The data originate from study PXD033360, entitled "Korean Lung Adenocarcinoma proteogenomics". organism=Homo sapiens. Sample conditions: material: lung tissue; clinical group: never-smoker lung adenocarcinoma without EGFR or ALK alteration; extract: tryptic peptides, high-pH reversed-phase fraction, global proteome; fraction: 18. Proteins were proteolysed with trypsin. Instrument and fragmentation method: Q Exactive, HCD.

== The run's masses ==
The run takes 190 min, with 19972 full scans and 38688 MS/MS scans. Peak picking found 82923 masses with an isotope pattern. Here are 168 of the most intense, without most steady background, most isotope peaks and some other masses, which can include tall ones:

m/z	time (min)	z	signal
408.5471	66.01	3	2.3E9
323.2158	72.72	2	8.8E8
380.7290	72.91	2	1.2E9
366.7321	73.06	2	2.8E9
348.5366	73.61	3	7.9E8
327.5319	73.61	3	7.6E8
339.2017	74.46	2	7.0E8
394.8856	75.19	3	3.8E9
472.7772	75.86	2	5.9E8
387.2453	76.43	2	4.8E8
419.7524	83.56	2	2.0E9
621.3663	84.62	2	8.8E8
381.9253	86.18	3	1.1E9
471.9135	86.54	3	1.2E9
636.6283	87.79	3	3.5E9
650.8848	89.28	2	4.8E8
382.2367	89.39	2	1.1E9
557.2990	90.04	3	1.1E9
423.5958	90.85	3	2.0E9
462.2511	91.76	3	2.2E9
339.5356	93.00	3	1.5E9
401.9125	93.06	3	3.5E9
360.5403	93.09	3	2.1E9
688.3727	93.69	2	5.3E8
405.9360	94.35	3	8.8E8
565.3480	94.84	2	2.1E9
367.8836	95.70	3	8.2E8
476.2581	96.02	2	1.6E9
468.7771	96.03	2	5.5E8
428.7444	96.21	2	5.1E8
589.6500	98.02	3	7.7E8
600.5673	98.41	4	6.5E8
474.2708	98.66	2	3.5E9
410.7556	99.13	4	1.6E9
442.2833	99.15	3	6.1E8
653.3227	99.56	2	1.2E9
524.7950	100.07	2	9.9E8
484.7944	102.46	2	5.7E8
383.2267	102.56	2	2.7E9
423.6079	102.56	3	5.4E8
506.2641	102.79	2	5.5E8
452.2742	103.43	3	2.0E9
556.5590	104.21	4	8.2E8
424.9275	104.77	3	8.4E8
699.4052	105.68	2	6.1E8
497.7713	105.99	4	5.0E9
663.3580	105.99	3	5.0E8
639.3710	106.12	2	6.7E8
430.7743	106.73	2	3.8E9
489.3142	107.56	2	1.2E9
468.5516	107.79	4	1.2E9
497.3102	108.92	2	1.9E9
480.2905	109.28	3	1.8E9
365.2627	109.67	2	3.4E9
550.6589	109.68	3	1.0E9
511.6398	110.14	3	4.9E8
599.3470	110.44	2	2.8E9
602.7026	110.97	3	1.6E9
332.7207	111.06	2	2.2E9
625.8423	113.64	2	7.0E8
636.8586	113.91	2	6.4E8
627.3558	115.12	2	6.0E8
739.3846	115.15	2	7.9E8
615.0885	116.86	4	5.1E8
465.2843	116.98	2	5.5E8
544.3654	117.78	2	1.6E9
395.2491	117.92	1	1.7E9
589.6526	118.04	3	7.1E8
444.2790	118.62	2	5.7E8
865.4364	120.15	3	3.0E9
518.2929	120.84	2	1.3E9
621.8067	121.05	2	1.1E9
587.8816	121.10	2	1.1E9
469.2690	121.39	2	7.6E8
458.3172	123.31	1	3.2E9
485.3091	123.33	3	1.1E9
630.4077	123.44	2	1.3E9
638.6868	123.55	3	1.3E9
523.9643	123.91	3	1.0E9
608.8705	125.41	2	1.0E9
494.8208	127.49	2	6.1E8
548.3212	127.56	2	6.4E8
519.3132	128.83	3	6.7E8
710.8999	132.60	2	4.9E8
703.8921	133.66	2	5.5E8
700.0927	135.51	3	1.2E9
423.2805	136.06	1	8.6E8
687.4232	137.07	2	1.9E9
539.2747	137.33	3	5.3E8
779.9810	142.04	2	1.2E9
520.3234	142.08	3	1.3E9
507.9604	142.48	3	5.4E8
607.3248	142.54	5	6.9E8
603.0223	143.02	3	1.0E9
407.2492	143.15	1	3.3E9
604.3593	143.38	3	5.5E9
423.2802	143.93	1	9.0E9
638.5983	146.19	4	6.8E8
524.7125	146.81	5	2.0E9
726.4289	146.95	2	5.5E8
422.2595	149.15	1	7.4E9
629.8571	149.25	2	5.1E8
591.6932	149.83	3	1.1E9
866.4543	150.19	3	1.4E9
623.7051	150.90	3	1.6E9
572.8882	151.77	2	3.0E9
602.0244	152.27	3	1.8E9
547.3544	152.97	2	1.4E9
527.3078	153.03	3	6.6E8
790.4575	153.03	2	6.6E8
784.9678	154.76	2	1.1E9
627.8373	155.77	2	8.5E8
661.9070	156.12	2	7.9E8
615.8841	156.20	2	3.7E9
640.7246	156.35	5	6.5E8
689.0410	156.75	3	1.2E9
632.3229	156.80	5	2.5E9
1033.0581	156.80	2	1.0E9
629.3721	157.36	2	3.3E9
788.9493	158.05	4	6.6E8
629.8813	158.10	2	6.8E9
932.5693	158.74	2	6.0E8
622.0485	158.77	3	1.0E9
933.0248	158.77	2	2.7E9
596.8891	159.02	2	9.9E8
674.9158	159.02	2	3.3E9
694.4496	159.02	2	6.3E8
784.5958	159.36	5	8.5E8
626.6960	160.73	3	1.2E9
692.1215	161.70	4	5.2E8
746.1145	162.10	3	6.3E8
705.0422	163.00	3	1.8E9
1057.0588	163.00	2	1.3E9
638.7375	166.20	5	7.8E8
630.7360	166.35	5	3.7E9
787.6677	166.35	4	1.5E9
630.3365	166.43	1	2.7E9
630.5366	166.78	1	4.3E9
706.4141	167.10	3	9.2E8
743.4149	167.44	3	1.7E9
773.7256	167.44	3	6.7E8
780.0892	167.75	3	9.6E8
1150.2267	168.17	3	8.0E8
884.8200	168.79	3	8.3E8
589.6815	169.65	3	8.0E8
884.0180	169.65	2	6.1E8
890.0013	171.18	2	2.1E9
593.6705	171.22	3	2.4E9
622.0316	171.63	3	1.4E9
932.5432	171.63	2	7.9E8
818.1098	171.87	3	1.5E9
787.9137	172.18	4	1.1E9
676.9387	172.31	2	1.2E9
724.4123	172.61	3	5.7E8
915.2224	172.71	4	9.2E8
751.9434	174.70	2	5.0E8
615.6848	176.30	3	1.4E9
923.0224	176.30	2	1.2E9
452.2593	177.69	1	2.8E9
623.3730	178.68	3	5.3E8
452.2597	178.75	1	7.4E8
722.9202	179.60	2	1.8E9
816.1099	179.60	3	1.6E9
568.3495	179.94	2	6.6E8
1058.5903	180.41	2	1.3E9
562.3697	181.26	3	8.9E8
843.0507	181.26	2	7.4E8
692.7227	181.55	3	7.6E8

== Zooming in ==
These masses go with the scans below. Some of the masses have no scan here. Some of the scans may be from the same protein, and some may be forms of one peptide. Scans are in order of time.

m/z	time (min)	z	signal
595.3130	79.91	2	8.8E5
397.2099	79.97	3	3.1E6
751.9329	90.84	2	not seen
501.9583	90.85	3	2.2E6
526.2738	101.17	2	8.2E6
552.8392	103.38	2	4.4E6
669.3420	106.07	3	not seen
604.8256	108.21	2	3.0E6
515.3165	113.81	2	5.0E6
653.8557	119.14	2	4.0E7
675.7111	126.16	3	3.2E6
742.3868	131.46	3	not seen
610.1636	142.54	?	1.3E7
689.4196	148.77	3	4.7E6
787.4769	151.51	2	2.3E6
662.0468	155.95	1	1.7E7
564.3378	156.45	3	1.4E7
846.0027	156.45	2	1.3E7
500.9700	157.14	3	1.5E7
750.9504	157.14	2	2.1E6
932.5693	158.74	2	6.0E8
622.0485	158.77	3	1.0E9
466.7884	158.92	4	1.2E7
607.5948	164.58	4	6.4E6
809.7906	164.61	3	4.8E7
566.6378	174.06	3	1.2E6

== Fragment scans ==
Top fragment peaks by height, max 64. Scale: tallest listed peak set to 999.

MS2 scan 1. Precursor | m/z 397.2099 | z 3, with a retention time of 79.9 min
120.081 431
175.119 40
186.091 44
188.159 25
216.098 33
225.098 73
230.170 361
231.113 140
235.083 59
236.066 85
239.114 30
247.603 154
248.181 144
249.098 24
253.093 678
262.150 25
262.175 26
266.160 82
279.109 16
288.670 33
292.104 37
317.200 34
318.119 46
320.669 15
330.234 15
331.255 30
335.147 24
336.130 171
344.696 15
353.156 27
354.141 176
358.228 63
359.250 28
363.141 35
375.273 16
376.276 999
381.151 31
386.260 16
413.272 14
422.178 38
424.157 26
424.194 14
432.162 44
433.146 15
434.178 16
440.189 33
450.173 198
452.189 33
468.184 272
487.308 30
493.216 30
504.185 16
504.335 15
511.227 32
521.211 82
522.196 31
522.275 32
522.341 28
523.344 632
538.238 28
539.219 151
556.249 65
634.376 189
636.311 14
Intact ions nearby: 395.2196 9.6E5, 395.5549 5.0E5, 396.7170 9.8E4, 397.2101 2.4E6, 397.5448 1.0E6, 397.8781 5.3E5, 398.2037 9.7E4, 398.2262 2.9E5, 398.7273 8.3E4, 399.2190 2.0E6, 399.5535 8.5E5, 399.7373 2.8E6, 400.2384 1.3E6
Fragment annotation: y1 +K[TMT6plex] at 376.28; y2 +F at 523.34; y2(2+) at 262.18; b2 +DH at 253.09; b3 +T at 354.14; b4 +N at 468.18; b5 +A at 539.22; y1-NH3 at 359.25; y3-NH3 at 634.38; b2-H2O at 235.08; b3-H2O at 336.13; b4-H2O at 450.17; b5-H2O at 521.21; b5-NH3 at 522.20; a2 at 225.10; a4 at 440.19; a5 at 511.23; internal TN at 216.10; internal HT at 239.11; internal HTN-H2O at 335.15; internal HTN at 353.16; internal HTNA at 424.19; imm. F at 120.08; tag ion at 230.17
Best candidate: DHTNAQFK[TMT6plex]
How sure: 99%
Source protein: NADH dehydrogenase [ubiquinone] iron-sulfur protein 3, mitochondrial (NDUFS3, O75489)

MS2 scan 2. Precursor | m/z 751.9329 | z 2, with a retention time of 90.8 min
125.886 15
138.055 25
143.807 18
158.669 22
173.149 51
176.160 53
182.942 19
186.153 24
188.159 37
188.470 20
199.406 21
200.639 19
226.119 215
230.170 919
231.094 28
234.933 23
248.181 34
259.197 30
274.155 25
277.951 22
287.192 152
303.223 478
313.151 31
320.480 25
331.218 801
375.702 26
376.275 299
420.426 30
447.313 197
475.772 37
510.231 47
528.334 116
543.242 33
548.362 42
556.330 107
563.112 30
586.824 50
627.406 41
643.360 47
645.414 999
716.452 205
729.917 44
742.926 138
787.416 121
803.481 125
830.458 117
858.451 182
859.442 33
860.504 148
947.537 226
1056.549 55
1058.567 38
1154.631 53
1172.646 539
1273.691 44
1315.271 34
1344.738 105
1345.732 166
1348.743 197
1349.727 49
Fragment annotation: y1 +K[TMT6plex] at 376.28; y2 +A at 447.31; y3 +T at 548.36; y4 +P at 645.41; y5 +A at 716.45; y6 +S at 803.48; y7 +G at 860.50; y8 +S at 947.54; y10 +PQ at 1172.65; y10(2+) at 586.82; b1 +[TMT6plex]-T at 331.22; b3 +PQ at 556.33; b4 +S at 643.36; b6 +GS at 787.42; b7 +A at 858.45; b9 +PT at 1056.55; y4-H2O at 627.41; y9-NH3 at 1058.57; y10-H2O at 1154.63; a1 at 303.22; a3 at 528.33; a7 at 830.46; parent-H2O(2+) at 742.93; internal PQ at 226.12; internal PQS at 313.15; tag ion at 230.17
Best candidate: [TMT6plex]-TPQSGSAPTAK[TMT6plex]
How sure: 99%
Source protein: Coiled-coil and C2 domain-containing protein 1A (CC2D1A, Q6P1N0)

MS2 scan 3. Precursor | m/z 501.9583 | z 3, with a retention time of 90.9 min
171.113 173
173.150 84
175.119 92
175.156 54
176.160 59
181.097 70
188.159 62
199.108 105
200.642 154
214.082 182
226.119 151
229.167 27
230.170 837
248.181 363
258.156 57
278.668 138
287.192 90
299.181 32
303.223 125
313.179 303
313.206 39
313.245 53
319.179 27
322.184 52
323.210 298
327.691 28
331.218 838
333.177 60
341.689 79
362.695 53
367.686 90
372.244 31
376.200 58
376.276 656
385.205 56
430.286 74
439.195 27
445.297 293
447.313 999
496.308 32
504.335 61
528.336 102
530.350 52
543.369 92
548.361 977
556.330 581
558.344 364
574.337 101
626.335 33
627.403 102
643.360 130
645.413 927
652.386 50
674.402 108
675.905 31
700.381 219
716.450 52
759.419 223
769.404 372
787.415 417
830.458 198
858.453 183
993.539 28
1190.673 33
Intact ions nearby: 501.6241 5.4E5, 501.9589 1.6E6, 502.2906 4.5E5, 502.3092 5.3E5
Fragment annotation: y1 +K[TMT6plex] at 376.28; y2 +A at 447.31; y3 +T at 548.36; y4 +P at 645.41; y4(2+) at 323.21; y5 +A at 716.45; b1 +[TMT6plex]-T at 331.22; b3 +PQ at 556.33; b4 +S at 643.36; b5 +G at 700.38; b6 +S at 787.42; b7 +A at 858.45; y2-NH3 at 430.29; y3-H2O at 530.35; y4-H2O at 627.40; b4-NH3 at 626.34; b6-H2O at 769.40; a1 at 303.22; a3 at 528.34; a6 at 759.42; a7 at 830.46; internal PT-CO at 171.11; internal PT-H2O at 181.10; internal PT at 199.11; internal PQ at 226.12; tag ion at 230.17
Best candidate: [TMT6plex]-TPQSGSAPTAK[TMT6plex] via the M+1 peak
How sure: 99%
Source protein: Coiled-coil and C2 domain-containing protein 1A (CC2D1A, Q6P1N0)

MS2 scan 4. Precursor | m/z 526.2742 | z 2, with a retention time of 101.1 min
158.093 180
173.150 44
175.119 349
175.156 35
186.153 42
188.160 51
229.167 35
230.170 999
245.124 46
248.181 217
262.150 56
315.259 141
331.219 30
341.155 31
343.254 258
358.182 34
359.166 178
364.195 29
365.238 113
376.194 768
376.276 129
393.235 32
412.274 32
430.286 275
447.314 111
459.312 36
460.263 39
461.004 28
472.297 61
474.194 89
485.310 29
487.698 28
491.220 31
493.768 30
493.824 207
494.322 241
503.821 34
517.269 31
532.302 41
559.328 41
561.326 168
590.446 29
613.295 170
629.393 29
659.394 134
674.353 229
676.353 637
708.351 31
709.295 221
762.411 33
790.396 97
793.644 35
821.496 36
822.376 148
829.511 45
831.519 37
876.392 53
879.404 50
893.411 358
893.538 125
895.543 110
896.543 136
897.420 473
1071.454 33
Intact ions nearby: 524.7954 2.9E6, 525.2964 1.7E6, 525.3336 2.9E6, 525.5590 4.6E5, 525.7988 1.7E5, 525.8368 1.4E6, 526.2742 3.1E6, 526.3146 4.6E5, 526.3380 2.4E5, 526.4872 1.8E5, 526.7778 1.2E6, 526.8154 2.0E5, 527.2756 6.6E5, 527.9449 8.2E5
Fragment annotation: y1 +R at 175.12; y2 +S at 262.15; y3 +N at 376.19; y4 +D at 491.22; y6 +SM at 709.30; b1 +[TMT6plex]-L at 343.25; b2 +S at 430.29; b3 +M at 561.33; b4 +D at 676.35; b5 +N at 790.40; y1-NH3 at 158.09; y2-NH3 at 245.12; y3-H2O at 358.18; y3-NH3 at 359.17; y4-NH3 at 474.19; b2-H2O at 412.27; a1 at 315.26; parent-H2O(2+) at 517.27; tag ion at 230.17
Best candidate: [TMT6plex]-LSMDNSR
How sure: 99%
Source protein: Keratin, type II cytoskeletal 8 (KRT8, P05787) (or a close relative)

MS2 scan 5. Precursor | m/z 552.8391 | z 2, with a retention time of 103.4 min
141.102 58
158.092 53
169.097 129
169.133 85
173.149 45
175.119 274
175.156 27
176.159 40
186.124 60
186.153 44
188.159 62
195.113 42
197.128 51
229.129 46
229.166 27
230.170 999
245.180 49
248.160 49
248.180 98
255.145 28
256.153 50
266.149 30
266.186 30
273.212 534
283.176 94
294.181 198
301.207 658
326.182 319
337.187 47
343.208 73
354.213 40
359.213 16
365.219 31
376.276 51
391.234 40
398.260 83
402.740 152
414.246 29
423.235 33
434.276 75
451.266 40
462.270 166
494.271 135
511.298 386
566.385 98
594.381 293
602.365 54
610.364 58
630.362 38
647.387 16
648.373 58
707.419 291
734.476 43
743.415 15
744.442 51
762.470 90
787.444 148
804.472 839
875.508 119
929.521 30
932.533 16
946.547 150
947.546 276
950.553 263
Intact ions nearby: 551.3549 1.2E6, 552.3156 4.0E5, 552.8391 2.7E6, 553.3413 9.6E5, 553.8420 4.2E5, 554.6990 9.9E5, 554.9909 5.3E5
Fragment annotation: y1 +R at 175.12; y3 +PA at 343.21; y4 +A at 414.25; y5 +P at 511.30; y5(2+) at 256.15; y6 +V at 610.36; y7 +P at 707.42; y7(2+) at 354.21; y8 +P at 804.47; y8(2+) at 402.74; b1 +[TMT6plex]-A at 301.21; b2 +P at 398.26; b4 +PV at 594.38; b6 +PA at 762.47; y1-NH3 at 158.09; y2-NH3 at 229.13; y3-NH3 at 326.18; y5-NH3 at 494.27; y8-NH3 at 787.44; a1 at 273.21; a4 at 566.39; a6 at 734.48; internal PA-CO at 141.10; internal PA at 169.10; internal PV-CO at 169.13; internal PP at 195.11; internal PV at 197.13; internal PAP at 266.15; internal PPV at 294.18; internal PAPA at 337.19; internal PVPA at 365.22; internal PPVP at 391.23; internal PPVPA at 462.27; tag ion at 230.17
Best candidate: [TMT6plex]-APPVPAPAR
How sure: 99%
Source protein: Coiled-coil and C2 domain-containing protein 1A (CC2D1A, Q6P1N0)

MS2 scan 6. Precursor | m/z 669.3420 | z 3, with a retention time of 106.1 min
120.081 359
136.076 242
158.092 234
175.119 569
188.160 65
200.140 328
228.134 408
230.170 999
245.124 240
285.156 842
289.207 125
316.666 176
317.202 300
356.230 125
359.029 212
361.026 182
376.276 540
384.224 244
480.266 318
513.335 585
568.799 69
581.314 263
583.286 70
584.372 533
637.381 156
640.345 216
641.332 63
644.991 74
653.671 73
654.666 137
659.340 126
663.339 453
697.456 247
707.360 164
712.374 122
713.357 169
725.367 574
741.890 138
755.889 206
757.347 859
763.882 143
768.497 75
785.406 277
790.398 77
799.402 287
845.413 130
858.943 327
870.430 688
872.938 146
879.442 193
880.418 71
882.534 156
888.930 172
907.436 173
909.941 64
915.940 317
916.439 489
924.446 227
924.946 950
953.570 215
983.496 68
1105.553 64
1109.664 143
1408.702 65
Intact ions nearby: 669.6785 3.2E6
Fragment annotation: y1 +R at 175.12; y5 at 583.29; y7 +SS at 757.35; y8 +I at 870.43; y12(2+) at 641.33; y14(2+) +SG at 713.36; y15(2+) +T at 763.88; y16(2+) +Y at 845.41; b1 +[TMT6plex]-S at 317.20; b2 +Y at 480.27; b3 +T at 581.31; b5 +SG at 725.37; b7 +PG at 879.44; b9(2+) +SR[Methyl] at 568.80; b12(2+) +ISS at 712.37; b13(2+) +S at 755.89; b14(2+) +S at 799.40; b15(2+) +F at 872.94; y1-NH3 at 158.09; y2-NH3 at 245.12; b5-H2O at 707.36; b14-H2O(2+) at 790.40; a1 at 289.21; parent-H2O(3+) at 663.34; imm. F at 120.08; imm. Y at 136.08; tag ion at 230.17
Best candidate: [TMT6plex]-SYTSGPGSR[Methyl]ISSSSFSR
How sure: 85%
Other candidates: another sequence or form [15%]
Source protein: Keratin, type II cytoskeletal 8 (KRT8, P05787) (or a close relative)

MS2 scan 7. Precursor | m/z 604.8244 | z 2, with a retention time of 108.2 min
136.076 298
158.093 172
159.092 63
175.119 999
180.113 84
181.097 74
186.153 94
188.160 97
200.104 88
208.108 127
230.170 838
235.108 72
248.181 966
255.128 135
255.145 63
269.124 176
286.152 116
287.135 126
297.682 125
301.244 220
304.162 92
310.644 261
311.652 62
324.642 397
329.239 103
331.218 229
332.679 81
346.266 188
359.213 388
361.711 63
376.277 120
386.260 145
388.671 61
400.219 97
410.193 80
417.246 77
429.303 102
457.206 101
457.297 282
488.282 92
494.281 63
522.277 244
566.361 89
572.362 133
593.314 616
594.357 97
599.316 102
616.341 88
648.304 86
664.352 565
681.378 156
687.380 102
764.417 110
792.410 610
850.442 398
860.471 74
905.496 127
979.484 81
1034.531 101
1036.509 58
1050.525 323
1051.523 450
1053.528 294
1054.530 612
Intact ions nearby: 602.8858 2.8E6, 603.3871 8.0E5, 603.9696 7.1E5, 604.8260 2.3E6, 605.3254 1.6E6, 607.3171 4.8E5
Fragment annotation: y1 +R at 175.12; y2 +E at 304.16; y3 +L at 417.25; y5 +AQ at 616.34; y6 +A at 687.38; y7 +Y at 850.44; b1 +[TMT6plex]-E at 359.21; b2 +Y at 522.28; b3 +A at 593.31; b4 +A at 664.35; b5 +Q at 792.41; b6 +L at 905.50; b7 +E at 1034.53; y1-NH3 at 158.09; y2-H2O at 286.15; y2-NH3 at 287.14; y3-NH3 at 400.22; y5-NH3 at 599.32; a1 at 331.22; a2 at 494.28; a5 at 764.42; internal AQ at 200.10; internal YA at 235.11; imm. Y at 136.08; tag ion at 230.17
Best candidate: [TMT6plex]-EYAAQLER
How sure: 99%
Source protein: Coiled-coil and C2 domain-containing protein 1A (CC2D1A, Q6P1N0)

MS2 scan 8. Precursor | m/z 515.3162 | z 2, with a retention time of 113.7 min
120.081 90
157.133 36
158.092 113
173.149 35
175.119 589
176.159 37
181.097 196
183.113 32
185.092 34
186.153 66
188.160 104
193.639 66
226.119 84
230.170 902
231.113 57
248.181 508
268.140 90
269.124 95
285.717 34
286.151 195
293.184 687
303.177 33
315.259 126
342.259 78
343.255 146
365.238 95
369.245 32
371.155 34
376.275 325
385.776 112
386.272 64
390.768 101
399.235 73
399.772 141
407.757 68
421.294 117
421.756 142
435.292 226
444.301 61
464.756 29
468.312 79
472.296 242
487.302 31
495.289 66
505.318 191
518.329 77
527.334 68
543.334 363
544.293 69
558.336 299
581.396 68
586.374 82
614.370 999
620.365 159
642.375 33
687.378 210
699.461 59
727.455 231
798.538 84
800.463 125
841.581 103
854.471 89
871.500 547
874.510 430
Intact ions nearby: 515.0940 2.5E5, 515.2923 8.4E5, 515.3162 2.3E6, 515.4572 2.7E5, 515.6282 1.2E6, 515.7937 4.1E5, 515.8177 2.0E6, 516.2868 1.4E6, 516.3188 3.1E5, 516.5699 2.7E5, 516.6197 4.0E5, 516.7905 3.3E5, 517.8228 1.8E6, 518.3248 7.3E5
Fragment annotation: y1 +R at 175.12; y2 +Q at 303.18; y4 +AL at 487.30; y5 +A at 558.34; y6 +E at 687.38; b1 +[TMT6plex]-L at 343.26; b2 +E at 472.30; b3 +A at 543.33; b4 +A at 614.37; b5 +L at 727.46; y1-NH3 at 158.09; y2-NH3 at 286.15; y3-NH3 at 399.24; a1 at 315.26; a2 at 444.30; a4 at 586.37; a5 at 699.46; tag ion at 230.17
Best candidate: [TMT6plex]-LEAALQR
How sure: 95%
Source protein: Keratin, type II cytoskeletal 8 (KRT8, P05787) (or a close relative)

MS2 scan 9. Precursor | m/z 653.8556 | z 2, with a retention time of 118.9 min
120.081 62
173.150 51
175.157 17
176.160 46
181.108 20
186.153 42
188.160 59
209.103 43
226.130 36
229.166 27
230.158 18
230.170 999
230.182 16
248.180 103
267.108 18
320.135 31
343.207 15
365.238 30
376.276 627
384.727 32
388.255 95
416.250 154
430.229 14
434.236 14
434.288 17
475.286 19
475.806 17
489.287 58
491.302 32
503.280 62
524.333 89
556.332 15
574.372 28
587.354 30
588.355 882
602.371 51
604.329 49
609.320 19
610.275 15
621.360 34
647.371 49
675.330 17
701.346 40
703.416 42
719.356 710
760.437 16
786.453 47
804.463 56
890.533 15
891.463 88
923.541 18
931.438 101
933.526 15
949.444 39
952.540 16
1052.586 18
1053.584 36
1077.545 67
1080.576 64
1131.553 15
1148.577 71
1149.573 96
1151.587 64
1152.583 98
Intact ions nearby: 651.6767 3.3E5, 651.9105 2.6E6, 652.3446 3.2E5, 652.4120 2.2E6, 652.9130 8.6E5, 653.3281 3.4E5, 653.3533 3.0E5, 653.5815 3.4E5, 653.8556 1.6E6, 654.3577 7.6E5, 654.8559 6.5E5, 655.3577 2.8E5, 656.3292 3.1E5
Fragment annotation: y1 +K[TMT6plex] at 376.28; y2 +D at 491.30; y3 +P at 588.36; y6 +STD at 891.46; b1 +[TMT6plex]-W at 416.25; b2 +S at 503.28; b3 +T at 604.33; b4 +D at 719.36; b6 +PD at 931.44; b4-H2O at 701.35; a1 at 388.26; a2 at 475.29; tag ion at 230.17
Best candidate: [TMT6plex]-WSTDPDK[TMT6plex]
How sure: 99%
Source protein: Tissue alpha-L-fucosidase (FUCA1, P04066)

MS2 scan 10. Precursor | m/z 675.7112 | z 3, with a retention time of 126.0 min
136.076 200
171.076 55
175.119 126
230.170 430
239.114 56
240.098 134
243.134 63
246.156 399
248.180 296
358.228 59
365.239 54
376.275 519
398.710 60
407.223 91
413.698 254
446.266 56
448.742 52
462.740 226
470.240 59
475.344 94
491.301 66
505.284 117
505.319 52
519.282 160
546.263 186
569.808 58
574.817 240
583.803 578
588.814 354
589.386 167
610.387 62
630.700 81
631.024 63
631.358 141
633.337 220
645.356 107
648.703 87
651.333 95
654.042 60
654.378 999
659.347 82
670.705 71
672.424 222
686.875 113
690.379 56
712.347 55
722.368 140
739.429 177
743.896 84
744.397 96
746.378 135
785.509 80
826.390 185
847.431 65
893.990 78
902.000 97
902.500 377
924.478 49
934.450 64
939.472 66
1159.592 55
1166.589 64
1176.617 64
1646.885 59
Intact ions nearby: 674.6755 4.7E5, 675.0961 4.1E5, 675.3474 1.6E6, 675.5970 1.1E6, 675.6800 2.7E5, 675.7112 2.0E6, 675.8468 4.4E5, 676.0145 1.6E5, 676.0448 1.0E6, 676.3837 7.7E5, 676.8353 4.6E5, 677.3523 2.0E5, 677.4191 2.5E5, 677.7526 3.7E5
Fragment annotation: y1 +K[TMT6plex] at 376.28; y2 +V at 475.34; y3 +N at 589.39; b1 +[TMT6plex]-Q at 358.23; b7 at 1176.62; b7(2+) at 588.81; b8(2+) +L at 645.36; y4-CH4SO at 672.42; y5-CH4SO at 785.51; b3-NH3 at 610.39; b4-NH3 at 739.43; b5-NH3 at 902.50; b7-NH3 at 1159.59; parent-CH4SO(3+) at 654.38; imm. Y at 136.08; tag ion at 230.17
Best candidate: [TMT6plex]-QLREYQELM[Oxidation]NVK[TMT6plex]
How sure: 99%
Source protein: Keratin, type II cytoskeletal 8 (KRT8, P05787) (or a close relative)

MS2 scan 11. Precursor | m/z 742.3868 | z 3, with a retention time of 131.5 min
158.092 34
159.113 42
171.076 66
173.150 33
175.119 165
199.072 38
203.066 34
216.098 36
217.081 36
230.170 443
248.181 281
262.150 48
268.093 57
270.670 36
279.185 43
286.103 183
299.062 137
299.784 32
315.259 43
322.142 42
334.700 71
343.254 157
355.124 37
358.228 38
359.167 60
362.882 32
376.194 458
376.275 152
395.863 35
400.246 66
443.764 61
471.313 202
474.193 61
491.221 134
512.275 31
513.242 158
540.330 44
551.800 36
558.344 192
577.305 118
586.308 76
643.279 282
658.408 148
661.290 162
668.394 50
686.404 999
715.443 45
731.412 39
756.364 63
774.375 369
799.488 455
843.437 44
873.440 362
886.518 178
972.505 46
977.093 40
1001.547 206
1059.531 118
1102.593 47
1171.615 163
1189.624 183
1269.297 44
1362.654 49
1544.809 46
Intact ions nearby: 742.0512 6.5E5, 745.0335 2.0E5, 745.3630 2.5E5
Against scan 4, this peptide measures about 1173.60 Da heavier. Shared peaks include that scan's b1, y1, y2, y3 and y4.
Fragment annotation: y1 +R at 175.12; y2 +S at 262.15; y3 +N at 376.19; y4 +D at 491.22; b1 +[TMT6plex]-L at 343.25; b2 +Q at 471.31; b3 +S at 558.34; b4 +Q at 686.40; b5 +I at 799.49; b6 +S at 886.52; b7 +D at 1001.55; b8 +T at 1102.59; b9 +S at 1189.62; y1-NH3 at 158.09; y3-NH3 at 359.17; y4-NH3 at 474.19; y6-CH4SO at 661.29; y7-CH4SO at 774.38; y8-CH4SO at 873.44; y9-CH4SO at 972.51; y13-CH4SO at 1362.65; b3-H2O at 540.33; b4-H2O at 668.39; b9-H2O at 1171.62; a1 at 315.26; a4 at 658.41; internal DT-H2O at 199.07; internal SD at 203.07; internal QS at 216.10; internal DT at 217.08; tag ion at 230.17
Best candidate: [TMT6plex]-LQSQISDTSVVLSM[Oxidation]DNSR
How sure: 90%
Source protein: Keratin, type II cytoskeletal 8 (KRT8, P05787) (or a close relative)

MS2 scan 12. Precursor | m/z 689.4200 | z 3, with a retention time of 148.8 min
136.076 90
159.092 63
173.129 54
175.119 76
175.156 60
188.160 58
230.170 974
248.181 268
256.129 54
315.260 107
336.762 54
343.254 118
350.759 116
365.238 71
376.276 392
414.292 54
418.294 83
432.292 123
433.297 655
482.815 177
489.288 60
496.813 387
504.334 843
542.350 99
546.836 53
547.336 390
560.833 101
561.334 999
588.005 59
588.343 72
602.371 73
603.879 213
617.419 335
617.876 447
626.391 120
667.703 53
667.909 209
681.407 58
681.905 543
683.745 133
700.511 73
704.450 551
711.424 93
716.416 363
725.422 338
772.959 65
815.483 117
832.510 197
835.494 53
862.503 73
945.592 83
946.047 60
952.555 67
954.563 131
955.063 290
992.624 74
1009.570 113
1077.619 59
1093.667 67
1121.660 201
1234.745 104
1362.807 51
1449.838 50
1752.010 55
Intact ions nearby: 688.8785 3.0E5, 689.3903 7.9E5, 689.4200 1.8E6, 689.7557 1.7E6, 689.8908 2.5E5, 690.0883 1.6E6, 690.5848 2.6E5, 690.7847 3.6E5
Fragment annotation: y1 +K[TMT6plex] at 376.28; y2 +G at 433.30; y3 +A at 504.33; y4 +L at 617.42; y5 +S at 704.45; y6 +Q at 832.51; y7 +L at 945.59; y11(2+) at 862.50; b1 +[TMT6plex]-I at 343.25; b2 +K[TMT6plex] at 700.51; b2(2+) at 350.76; b3(2+) +Y at 432.29; b4 +E at 992.62; b4(2+) at 496.81; b5 +E at 1121.66; b5(2+) at 561.33; b6 +L at 1234.75; b6(2+) at 617.88; b7 +Q at 1362.81; b7(2+) at 681.91; b8 +S at 1449.84; b8(2+) at 725.42; y6-NH3 at 815.48; b8-H2O(2+) at 716.42; b9-H2O(2+) at 772.96; a1 at 315.26; a5 at 1093.67; parent-NH3(3+) at 683.75; imm. Y at 136.08; tag ion at 230.17
Best candidate: [TMT6plex]-IK[TMT6plex]YEELQSLAGK[TMT6plex]
How sure: 99%
Source protein: Keratin, type II cytoskeletal 8 (KRT8, P05787) (or a close relative)

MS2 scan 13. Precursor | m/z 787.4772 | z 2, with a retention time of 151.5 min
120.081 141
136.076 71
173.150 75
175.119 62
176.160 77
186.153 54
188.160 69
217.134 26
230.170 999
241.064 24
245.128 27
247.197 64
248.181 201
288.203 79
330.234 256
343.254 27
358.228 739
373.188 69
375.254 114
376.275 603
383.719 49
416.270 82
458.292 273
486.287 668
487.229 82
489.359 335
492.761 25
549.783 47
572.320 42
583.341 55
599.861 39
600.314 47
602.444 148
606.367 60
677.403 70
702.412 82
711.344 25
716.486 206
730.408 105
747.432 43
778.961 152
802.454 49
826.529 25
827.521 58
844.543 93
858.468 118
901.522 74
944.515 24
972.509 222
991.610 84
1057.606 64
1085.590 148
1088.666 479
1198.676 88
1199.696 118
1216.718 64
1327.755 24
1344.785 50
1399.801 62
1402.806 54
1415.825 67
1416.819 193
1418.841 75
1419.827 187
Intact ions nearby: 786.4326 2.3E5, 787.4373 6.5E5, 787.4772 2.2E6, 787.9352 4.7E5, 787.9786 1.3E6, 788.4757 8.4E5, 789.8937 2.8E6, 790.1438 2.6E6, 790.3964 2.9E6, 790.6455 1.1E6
Fragment annotation: y1 +K[TMT6plex] at 376.28; y2 +L at 489.36; y3 +L at 602.44; y4 +N at 716.49; y5 +Q at 844.54; y6 +F at 991.61; y7 +P at 1088.67; y8 +Q at 1216.72; b1 +[TMT6plex]-Q at 358.23; b2 +Q at 486.29; b3 +P at 583.34; b4 +F at 730.41; b5 +Q at 858.47; b6 +N at 972.51; b7 +L at 1085.59; b8 +L at 1198.68; y5-NH3 at 827.52; y8-NH3 at 1199.70; a1 at 330.23; a2 at 458.29; a4 at 702.41; a6 at 944.52; parent-NH3(2+) at 778.96; internal PF-CO at 217.13; internal PF at 245.13; internal QPF at 373.19; internal PFQN at 487.23; internal PFQNL at 600.31; imm. F at 120.08; tag ion at 230.17
Best candidate: [TMT6plex]-QQPFQNLLK[TMT6plex]
How sure: 99%
Source protein: Regulator of nonsense transcripts 2 (UPF2, Q9HAU5)

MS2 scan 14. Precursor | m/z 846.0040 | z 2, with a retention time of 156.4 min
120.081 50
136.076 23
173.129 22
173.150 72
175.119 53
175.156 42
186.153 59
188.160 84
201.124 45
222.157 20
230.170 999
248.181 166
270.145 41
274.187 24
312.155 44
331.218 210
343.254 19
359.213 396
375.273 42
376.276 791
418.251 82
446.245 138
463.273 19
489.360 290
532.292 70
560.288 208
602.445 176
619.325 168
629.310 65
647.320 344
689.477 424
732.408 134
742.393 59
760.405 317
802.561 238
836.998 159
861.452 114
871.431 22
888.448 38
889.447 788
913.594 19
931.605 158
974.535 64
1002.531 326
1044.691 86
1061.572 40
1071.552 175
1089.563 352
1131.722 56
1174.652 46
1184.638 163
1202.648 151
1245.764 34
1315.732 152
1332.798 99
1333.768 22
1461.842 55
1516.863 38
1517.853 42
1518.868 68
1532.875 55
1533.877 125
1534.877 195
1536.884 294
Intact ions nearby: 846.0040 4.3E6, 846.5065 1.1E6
Fragment annotation: y1 +K[TMT6plex] at 376.28; y2 +I at 489.36; y3 +L at 602.45; y4 +S at 689.48; y5 +I at 802.56; y6 +E at 931.61; y7 +L at 1044.69; y8 +S at 1131.72; y9 +N at 1245.76; y10 +S at 1332.80; b1 +[TMT6plex]-E at 359.21; b2 +S at 446.25; b3 +N at 560.29; b4 +S at 647.32; b5 +L at 760.41; b6 +E at 889.45; b7 +I at 1002.53; b8 +S at 1089.56; b9 +L at 1202.65; b10 +I at 1315.73; y6-H2O at 913.59; b4-H2O at 629.31; b5-H2O at 742.39; b6-H2O at 871.43; b8-H2O at 1071.55; b9-H2O at 1184.64; a1 at 331.22; a2 at 418.25; a3 at 532.29; a4 at 619.33; a5 at 732.41; a6 at 861.45; a7 at 974.54; a8 at 1061.57; a9 at 1174.65; parent-H2O(2+) at 837.00; internal SL-CO at 173.13; internal SL at 201.12; tag ion at 230.17
Best candidate: [TMT6plex]-ESNSLEISLIK[TMT6plex]
How sure: 99%
Source protein: NudC domain-containing protein 1 (NUDCD1, Q96RS6)

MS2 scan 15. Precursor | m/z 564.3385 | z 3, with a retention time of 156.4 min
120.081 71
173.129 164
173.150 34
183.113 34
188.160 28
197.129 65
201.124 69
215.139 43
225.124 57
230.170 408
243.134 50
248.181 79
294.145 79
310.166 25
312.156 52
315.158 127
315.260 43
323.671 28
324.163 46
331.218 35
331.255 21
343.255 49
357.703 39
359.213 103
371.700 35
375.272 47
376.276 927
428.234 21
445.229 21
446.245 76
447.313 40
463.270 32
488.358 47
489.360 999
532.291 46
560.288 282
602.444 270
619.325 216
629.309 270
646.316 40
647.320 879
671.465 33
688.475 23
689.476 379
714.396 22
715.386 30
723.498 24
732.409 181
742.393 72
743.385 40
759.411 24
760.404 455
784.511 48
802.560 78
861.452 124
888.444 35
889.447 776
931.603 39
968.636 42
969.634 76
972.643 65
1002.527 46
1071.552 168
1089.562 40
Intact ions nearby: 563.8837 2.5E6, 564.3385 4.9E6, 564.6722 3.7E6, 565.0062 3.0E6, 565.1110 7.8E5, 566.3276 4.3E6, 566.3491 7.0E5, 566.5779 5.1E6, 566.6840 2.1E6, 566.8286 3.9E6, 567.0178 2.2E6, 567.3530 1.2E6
Same neutral mass as scan 14, at another charge and at about the same time. The peaks in common include scan 14's b7, b8, y1, y2, y3, y4, y5 and y6.
Fragment annotation: y1 +K[TMT6plex] at 376.28; y2 +I at 489.36; y3 +L at 602.44; y4 +S at 689.48; y5 +I at 802.56; y6 +E at 931.60; b1 +[TMT6plex]-E at 359.21; b2 +S at 446.25; b3 +N at 560.29; b4 +S at 647.32; b5 +L at 760.40; b6 +E at 889.45; b7 +I at 1002.53; b8 +S at 1089.56; y4-H2O at 671.47; b2-H2O at 428.23; b4-H2O at 629.31; b5-H2O at 742.39; b8-H2O at 1071.55; a1 at 331.22; a3 at 532.29; a4 at 619.33; a5 at 732.41; a6 at 861.45; internal SL-CO at 173.13; internal SL-H2O at 183.11; internal SL at 201.12; internal LE-CO at 215.14; internal LE-H2O at 225.12; internal LE at 243.13; tag ion at 230.17
Best candidate: [TMT6plex]-ESNSLEISLIK[TMT6plex]
How sure: 99%
Source protein: NudC domain-containing protein 1 (NUDCD1, Q96RS6)

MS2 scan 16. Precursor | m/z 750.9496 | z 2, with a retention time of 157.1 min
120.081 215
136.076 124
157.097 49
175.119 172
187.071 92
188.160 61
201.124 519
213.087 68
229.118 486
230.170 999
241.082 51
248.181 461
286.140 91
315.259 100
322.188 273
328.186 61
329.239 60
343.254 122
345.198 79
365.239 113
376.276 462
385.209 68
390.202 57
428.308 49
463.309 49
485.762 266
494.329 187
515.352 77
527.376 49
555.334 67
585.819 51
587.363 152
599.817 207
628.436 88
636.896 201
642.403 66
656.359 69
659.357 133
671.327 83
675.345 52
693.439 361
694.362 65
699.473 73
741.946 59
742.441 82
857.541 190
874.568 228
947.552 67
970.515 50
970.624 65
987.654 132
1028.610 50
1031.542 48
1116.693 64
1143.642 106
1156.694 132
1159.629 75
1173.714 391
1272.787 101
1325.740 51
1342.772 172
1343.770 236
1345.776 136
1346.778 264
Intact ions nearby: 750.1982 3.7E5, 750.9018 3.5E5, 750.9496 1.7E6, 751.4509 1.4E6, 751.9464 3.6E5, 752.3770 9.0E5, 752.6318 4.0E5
Fragment annotation: y1 +K[TMT6plex] at 376.28; y6 at 874.57; y7 +L at 987.65; y7(2+) at 494.33; y8 +E at 1116.69; y9 +G at 1173.71; y9(2+) at 587.36; y10 +V at 1272.79; y10(2+) at 636.90; y11(2+) +L at 693.44; b2 +DL at 229.12; b3 +V at 328.19; b4 +G at 385.21; y2-NH3 at 515.35; y3-NH3 at 628.44; y4-NH3 at 699.47; y6-NH3 at 857.54; y7-NH3 at 970.62; y9-NH3 at 1156.69; a2 at 201.12; parent-H2O(2+) at 741.95; parent-NH3(2+) at 742.44; internal VG at 157.10; internal GE at 187.07; internal VGE at 286.14; tag ion at 230.17
Best candidate: DLVGELGTALRK[TMT6plex]
How sure: 99%
Source protein: Tissue alpha-L-fucosidase (FUCA1, P04066)

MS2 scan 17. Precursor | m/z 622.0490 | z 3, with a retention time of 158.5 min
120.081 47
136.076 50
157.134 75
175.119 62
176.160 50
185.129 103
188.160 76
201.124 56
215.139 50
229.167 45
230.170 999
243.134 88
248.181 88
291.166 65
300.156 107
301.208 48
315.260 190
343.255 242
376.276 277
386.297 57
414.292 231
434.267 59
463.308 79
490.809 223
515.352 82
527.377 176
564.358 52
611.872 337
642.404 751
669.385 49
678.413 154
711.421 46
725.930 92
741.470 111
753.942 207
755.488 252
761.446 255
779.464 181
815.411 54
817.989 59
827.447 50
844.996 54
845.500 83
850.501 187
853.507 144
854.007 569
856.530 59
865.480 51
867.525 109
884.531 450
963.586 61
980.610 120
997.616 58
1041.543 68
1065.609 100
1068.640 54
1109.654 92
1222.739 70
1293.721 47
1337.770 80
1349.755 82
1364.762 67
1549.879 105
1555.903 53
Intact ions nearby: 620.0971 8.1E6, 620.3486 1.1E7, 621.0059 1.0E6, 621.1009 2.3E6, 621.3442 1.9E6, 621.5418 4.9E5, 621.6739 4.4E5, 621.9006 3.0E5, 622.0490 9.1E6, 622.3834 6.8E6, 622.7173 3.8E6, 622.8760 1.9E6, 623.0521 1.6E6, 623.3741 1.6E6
Fragment annotation: y1 +K[TMT6plex] at 376.28; y5 at 867.53; y5(2+) at 434.27; y6 +I at 980.61; y6(2+) at 490.81; y7 +E at 1109.65; y8 +I at 1222.74; y8(2+) at 611.87; y9 +D at 1337.77; y9(2+) at 669.39; y10(2+) +L at 725.93; y11(2+) +A at 761.45; b1 +[TMT6plex]-L at 343.26; b2 +A at 414.29; b3 +L at 527.38; b4 +D at 642.40; b5 +I at 755.49; b6 +E at 884.53; b7 +I at 997.62; y2-NH3 at 515.35; y3-NH3 at 678.41; y4-NH3 at 779.46; y5-NH3 at 850.50; y6-NH3 at 963.59; a1 at 315.26; a2 at 386.30; a6 at 856.53; internal AL-CO at 157.13; internal AL at 185.13; internal IE-CO at 215.14; internal IE at 243.13; internal ALD at 300.16; imm. Y at 136.08; tag ion at 230.17
Best candidate: [TMT6plex]-LALDIEIATYRK[TMT6plex]
How sure: 99%
Source protein: Keratin, type II cytoskeletal 8 (KRT8, P05787) (or a close relative)

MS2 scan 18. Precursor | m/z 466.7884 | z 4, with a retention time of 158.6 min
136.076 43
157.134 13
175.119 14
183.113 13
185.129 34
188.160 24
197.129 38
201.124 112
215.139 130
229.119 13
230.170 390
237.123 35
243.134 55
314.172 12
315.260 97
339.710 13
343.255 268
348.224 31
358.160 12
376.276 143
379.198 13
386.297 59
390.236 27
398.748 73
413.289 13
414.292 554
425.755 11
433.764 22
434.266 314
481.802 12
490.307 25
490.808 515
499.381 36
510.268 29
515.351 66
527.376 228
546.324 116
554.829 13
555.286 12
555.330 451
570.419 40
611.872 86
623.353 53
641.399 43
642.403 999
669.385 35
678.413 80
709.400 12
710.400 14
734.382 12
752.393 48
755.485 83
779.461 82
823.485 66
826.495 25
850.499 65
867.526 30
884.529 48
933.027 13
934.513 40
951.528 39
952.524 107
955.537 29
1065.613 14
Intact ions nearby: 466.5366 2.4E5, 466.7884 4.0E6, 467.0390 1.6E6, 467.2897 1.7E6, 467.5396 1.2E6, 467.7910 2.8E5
The same neutral mass as scan 17, in a different charge state and at about the same time. The peaks in common include scan 17's b5, b6, y1, y5, y5(2+), y6(2+), y8(2+) and y9(2+).
Fragment annotation: y1 +K[TMT6plex] at 376.28; y3(2+) +YR at 348.22; y4(2+) +T at 398.75; y5 +A at 867.53; y5(2+) at 434.27; y6(2+) +I at 490.81; y7(2+) +E at 555.33; y8(2+) +I at 611.87; y9(2+) +D at 669.39; b1 +[TMT6plex]-L at 343.26; b2 +A at 414.29; b3 +L at 527.38; b4 +D at 642.40; b5 +I at 755.49; b6 +E at 884.53; y2-NH3 at 515.35; y3-NH3 at 678.41; y3-NH3(2+) at 339.71; y4-NH3 at 779.46; y4-NH3(2+) at 390.24; y5-NH3 at 850.50; y5-NH3(2+) at 425.76; y6-H2O(2+) at 481.80; y7-H2O(2+) at 546.32; a1 at 315.26; a2 at 386.30; a3 at 499.38; internal AL-CO at 157.13; internal AL at 185.13; internal LD-CO at 201.12; internal IE-CO at 215.14; internal LD at 229.12; internal IE at 243.13; internal EIA at 314.17; internal DIE at 358.16; imm. Y at 136.08; tag ion at 230.17
Best candidate: [TMT6plex]-LALDIEIATYRK[TMT6plex]
How sure: 99%
Source protein: Keratin, type II cytoskeletal 8 (KRT8, P05787) (or a close relative)

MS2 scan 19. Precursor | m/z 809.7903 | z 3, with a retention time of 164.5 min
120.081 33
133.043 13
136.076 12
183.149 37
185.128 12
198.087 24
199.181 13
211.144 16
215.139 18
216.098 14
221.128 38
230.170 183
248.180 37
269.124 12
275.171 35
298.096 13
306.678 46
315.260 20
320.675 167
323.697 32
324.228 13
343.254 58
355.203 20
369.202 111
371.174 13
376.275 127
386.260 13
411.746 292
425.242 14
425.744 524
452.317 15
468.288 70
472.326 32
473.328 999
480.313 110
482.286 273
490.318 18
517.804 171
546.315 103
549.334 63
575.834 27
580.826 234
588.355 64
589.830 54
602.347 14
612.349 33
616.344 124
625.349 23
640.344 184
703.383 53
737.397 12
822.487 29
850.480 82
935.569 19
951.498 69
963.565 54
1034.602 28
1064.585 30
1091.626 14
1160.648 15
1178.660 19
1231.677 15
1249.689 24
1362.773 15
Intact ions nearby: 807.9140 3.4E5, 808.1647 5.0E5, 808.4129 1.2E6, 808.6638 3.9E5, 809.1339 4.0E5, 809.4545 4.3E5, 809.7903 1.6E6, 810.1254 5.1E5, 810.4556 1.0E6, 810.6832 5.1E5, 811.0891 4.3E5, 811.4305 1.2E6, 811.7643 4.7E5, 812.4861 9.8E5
Fragment annotation: y1 +K[TMT6plex] at 376.28; y2 +P at 473.33; y3 +D at 588.36; y4 +D at 703.38; y6 +TF at 951.50; y7 +I at 1064.59; b1 +[TMT6plex]-I at 343.25; b2 +H at 480.31; b3 +C[Carbamidomethyl] at 640.34; b3(2+) at 320.68; b4 +P at 737.40; b4(2+) at 369.20; b5 +L at 850.48; b5(2+) at 425.74; b6 +L at 963.57; b6(2+) at 482.29; b7 +A at 1034.60; b7(2+) at 517.80; b8 +G at 1091.63; b8(2+) at 546.32; b9 +S at 1178.66; b9(2+) at 589.83; b10 +A at 1249.69; b10(2+) at 625.35; b11 +L at 1362.77; b9-H2O at 1160.65; b9-H2O(2+) at 580.83; b10-H2O at 1231.68; b10-H2O(2+) at 616.34; a1 at 315.26; a2 at 452.32; a3 at 612.35; a5 at 822.49; a6 at 935.57; internal PL-CO at 183.15; internal LA at 185.13; internal AGS-H2O at 198.09; internal PL at 211.14; internal IT at 215.14; internal AGS at 216.10; internal HC[Carbamidomethyl] at 298.10; internal PLL at 324.23; internal C[Carbamidomethyl]PL at 371.17; imm. F at 120.08; imm. C(cam) at 133.04; tag ion at 230.17
Best candidate: [TMT6plex]-IHC[Carbamidomethyl]PLLAGSALITFDDPK[TMT6plex] via the M+1 peak
How sure: 99%
Source protein: Interferon-induced 35 kDa protein (IFI35, P80217)

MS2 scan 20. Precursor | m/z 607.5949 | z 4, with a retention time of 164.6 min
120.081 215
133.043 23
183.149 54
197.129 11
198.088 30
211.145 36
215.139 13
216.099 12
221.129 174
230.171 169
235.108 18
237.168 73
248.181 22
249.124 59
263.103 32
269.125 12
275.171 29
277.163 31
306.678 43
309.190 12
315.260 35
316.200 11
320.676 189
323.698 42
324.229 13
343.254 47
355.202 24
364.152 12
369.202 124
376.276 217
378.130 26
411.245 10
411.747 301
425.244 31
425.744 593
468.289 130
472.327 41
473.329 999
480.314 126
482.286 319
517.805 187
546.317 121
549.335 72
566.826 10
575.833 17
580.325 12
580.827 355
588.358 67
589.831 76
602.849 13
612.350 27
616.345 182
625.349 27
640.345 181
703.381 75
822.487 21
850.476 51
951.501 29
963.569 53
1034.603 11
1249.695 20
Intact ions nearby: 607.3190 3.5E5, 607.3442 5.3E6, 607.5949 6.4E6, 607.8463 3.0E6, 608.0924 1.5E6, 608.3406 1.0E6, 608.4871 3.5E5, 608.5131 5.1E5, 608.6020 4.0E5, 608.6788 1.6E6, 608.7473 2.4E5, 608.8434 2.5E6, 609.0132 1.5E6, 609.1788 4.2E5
Fragment annotation: y1 +K[TMT6plex] at 376.28; y2 +P at 473.33; y2(2+) at 237.17; y3 +D at 588.36; y4 +D at 703.38; y6 +TF at 951.50; b1 +[TMT6plex]-I at 343.25; b2 +H at 480.31; b3 +C[Carbamidomethyl] at 640.35; b3(2+) at 320.68; b4(2+) +P at 369.20; b5 +L at 850.48; b5(2+) at 425.74; b6 +L at 963.57; b6(2+) at 482.29; b7 +A at 1034.60; b7(2+) at 517.81; b8(2+) +G at 546.32; b9(2+) +S at 589.83; b10 +A at 1249.70; b10(2+) at 625.35; b9-H2O(2+) at 580.83; b10-H2O(2+) at 616.35; a1 at 315.26; a3 at 612.35; a5 at 822.49; internal PL-CO at 183.15; internal IT-H2O at 197.13; internal AGS-H2O at 198.09; internal PL at 211.15; internal IT at 215.14; internal AGS at 216.10; internal TF-CO at 221.13; internal FD-CO at 235.11; internal TF at 249.12; internal FD at 263.10; internal PLL at 324.23; internal TFD at 364.15; internal FDD at 378.13; imm. F at 120.08; imm. C(cam) at 133.04; tag ion at 230.17
Best candidate: [TMT6plex]-IHC[Carbamidomethyl]PLLAGSALITFDDPK[TMT6plex] via the M+1 peak
How sure: 99%
Source protein: Interferon-induced 35 kDa protein (IFI35, P80217)

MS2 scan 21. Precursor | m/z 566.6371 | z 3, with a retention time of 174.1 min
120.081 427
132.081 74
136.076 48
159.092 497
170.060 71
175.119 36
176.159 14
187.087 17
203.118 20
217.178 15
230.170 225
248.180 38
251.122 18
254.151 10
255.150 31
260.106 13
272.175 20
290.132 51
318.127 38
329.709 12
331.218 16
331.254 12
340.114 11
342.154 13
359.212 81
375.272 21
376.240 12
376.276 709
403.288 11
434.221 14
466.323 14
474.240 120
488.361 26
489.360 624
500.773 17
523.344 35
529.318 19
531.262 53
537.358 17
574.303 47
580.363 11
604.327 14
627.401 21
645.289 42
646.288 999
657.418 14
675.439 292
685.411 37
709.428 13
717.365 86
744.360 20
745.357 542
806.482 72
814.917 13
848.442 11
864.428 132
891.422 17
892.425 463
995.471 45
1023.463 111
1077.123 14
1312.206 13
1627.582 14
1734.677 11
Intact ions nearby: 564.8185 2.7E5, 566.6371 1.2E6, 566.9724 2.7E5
Fragment annotation: y1 +K[TMT6plex] at 376.28; y2 +L at 489.36; y3 +W at 675.44; y4 +M at 806.48; b1 +[TMT6plex]-E at 359.21; b2 +D at 474.24; b3 +G at 531.26; b4 +D at 646.29; b5 +V at 745.36; b6 +F at 892.43; b7 +M at 1023.46; y3-NH3(2+) at 329.71; y8-NH3(2+) at 604.33; a1 at 331.22; a5 at 717.37; a6 at 864.43; a7 at 995.47; internal MW-CO at 290.13; internal MW at 318.13; imm. F at 120.08; imm. W at 159.09; tag ion at 230.17
Best candidate: [TMT6plex]-EDGDVFMWLK[TMT6plex]
How sure: 99%
Source protein: Protein sel-1 homolog 3 (SEL1L3, Q68CR1)

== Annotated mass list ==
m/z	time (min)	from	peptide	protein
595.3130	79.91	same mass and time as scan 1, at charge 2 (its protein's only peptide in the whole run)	DHTNAQFK[TMT6plex]	NDUFS3 (rests on one peptide)
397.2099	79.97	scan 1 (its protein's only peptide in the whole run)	DHTNAQFK[TMT6plex]	NDUFS3 (rests on one peptide)
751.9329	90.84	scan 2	[TMT6plex]-TPQSGSAPTAK[TMT6plex]	CC2D1A
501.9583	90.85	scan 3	[TMT6plex]-TPQSGSAPTAK[TMT6plex] via the M+1 peak	CC2D1A
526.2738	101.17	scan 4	[TMT6plex]-LSMDNSR	KRT8 (or a close relative)
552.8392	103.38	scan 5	[TMT6plex]-APPVPAPAR	CC2D1A
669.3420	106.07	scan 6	[TMT6plex]-SYTSGPGSR[Methyl]ISSSSFSR	KRT8 (or a close relative)
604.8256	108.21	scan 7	[TMT6plex]-EYAAQLER	CC2D1A
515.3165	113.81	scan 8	[TMT6plex]-LEAALQR	KRT8 (or a close relative)
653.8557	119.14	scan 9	[TMT6plex]-WSTDPDK[TMT6plex]	FUCA1
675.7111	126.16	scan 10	[TMT6plex]-QLREYQELM[Oxidation]NVK[TMT6plex]	KRT8 (or a close relative)
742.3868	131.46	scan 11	[TMT6plex]-LQSQISDTSVVLSM[Oxidation]DNSR	KRT8 (or a close relative)
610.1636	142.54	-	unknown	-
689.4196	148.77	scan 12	[TMT6plex]-IK[TMT6plex]YEELQSLAGK[TMT6plex]	KRT8 (or a close relative)
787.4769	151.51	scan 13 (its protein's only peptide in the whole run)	[TMT6plex]-QQPFQNLLK[TMT6plex]	UPF2 (rests on one peptide)
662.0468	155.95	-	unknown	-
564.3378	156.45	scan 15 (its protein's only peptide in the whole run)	[TMT6plex]-ESNSLEISLIK[TMT6plex]	NUDCD1 (rests on one peptide)
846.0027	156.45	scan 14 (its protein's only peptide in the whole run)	[TMT6plex]-ESNSLEISLIK[TMT6plex]	NUDCD1 (rests on one peptide)
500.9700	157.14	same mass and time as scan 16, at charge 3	DLVGELGTALRK[TMT6plex]	FUCA1
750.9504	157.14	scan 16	DLVGELGTALRK[TMT6plex]	FUCA1
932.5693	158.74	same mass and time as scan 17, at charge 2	[TMT6plex]-LALDIEIATYRK[TMT6plex]	KRT8 (or a close relative)
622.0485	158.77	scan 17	[TMT6plex]-LALDIEIATYRK[TMT6plex]	KRT8 (or a close relative)
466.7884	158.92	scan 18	[TMT6plex]-LALDIEIATYRK[TMT6plex]	KRT8 (or a close relative)
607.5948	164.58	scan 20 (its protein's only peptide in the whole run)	[TMT6plex]-IHC[Carbamidomethyl]PLLAGSALITFDDPK[TMT6plex] via the M+1 peak	IFI35 (rests on one peptide)
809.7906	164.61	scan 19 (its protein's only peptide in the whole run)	[TMT6plex]-IHC[Carbamidomethyl]PLLAGSALITFDDPK[TMT6plex] via the M+1 peak	IFI35 (rests on one peptide)
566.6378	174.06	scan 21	[TMT6plex]-EDGDVFMWLK[TMT6plex]	SEL1L3

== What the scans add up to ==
- Scans 2, 3, 5 and 7: 3 peptides of Coiled-coil and C2 domain-containing protein 1A (CC2D1A, Q6P1N0). These scans cover residues 470-480, 827-835 and 904-911 of its 951 residues.
- Scans 4, 6, 8, 10, 11, 12, 17 and 18: 7 peptides of Keratin, type II cytoskeletal 8 (KRT8, P05787). These scans cover residues 24-40, 235-252, 284-295, 356-362 and 370-393 of its 483 residues. 4 of the peptides could also come from a close relative.
- Scans 9 and 16: 2 peptides of Tissue alpha-L-fucosidase (FUCA1, P04066). These scans cover residues 163-174 and 432-438 of its 466 residues.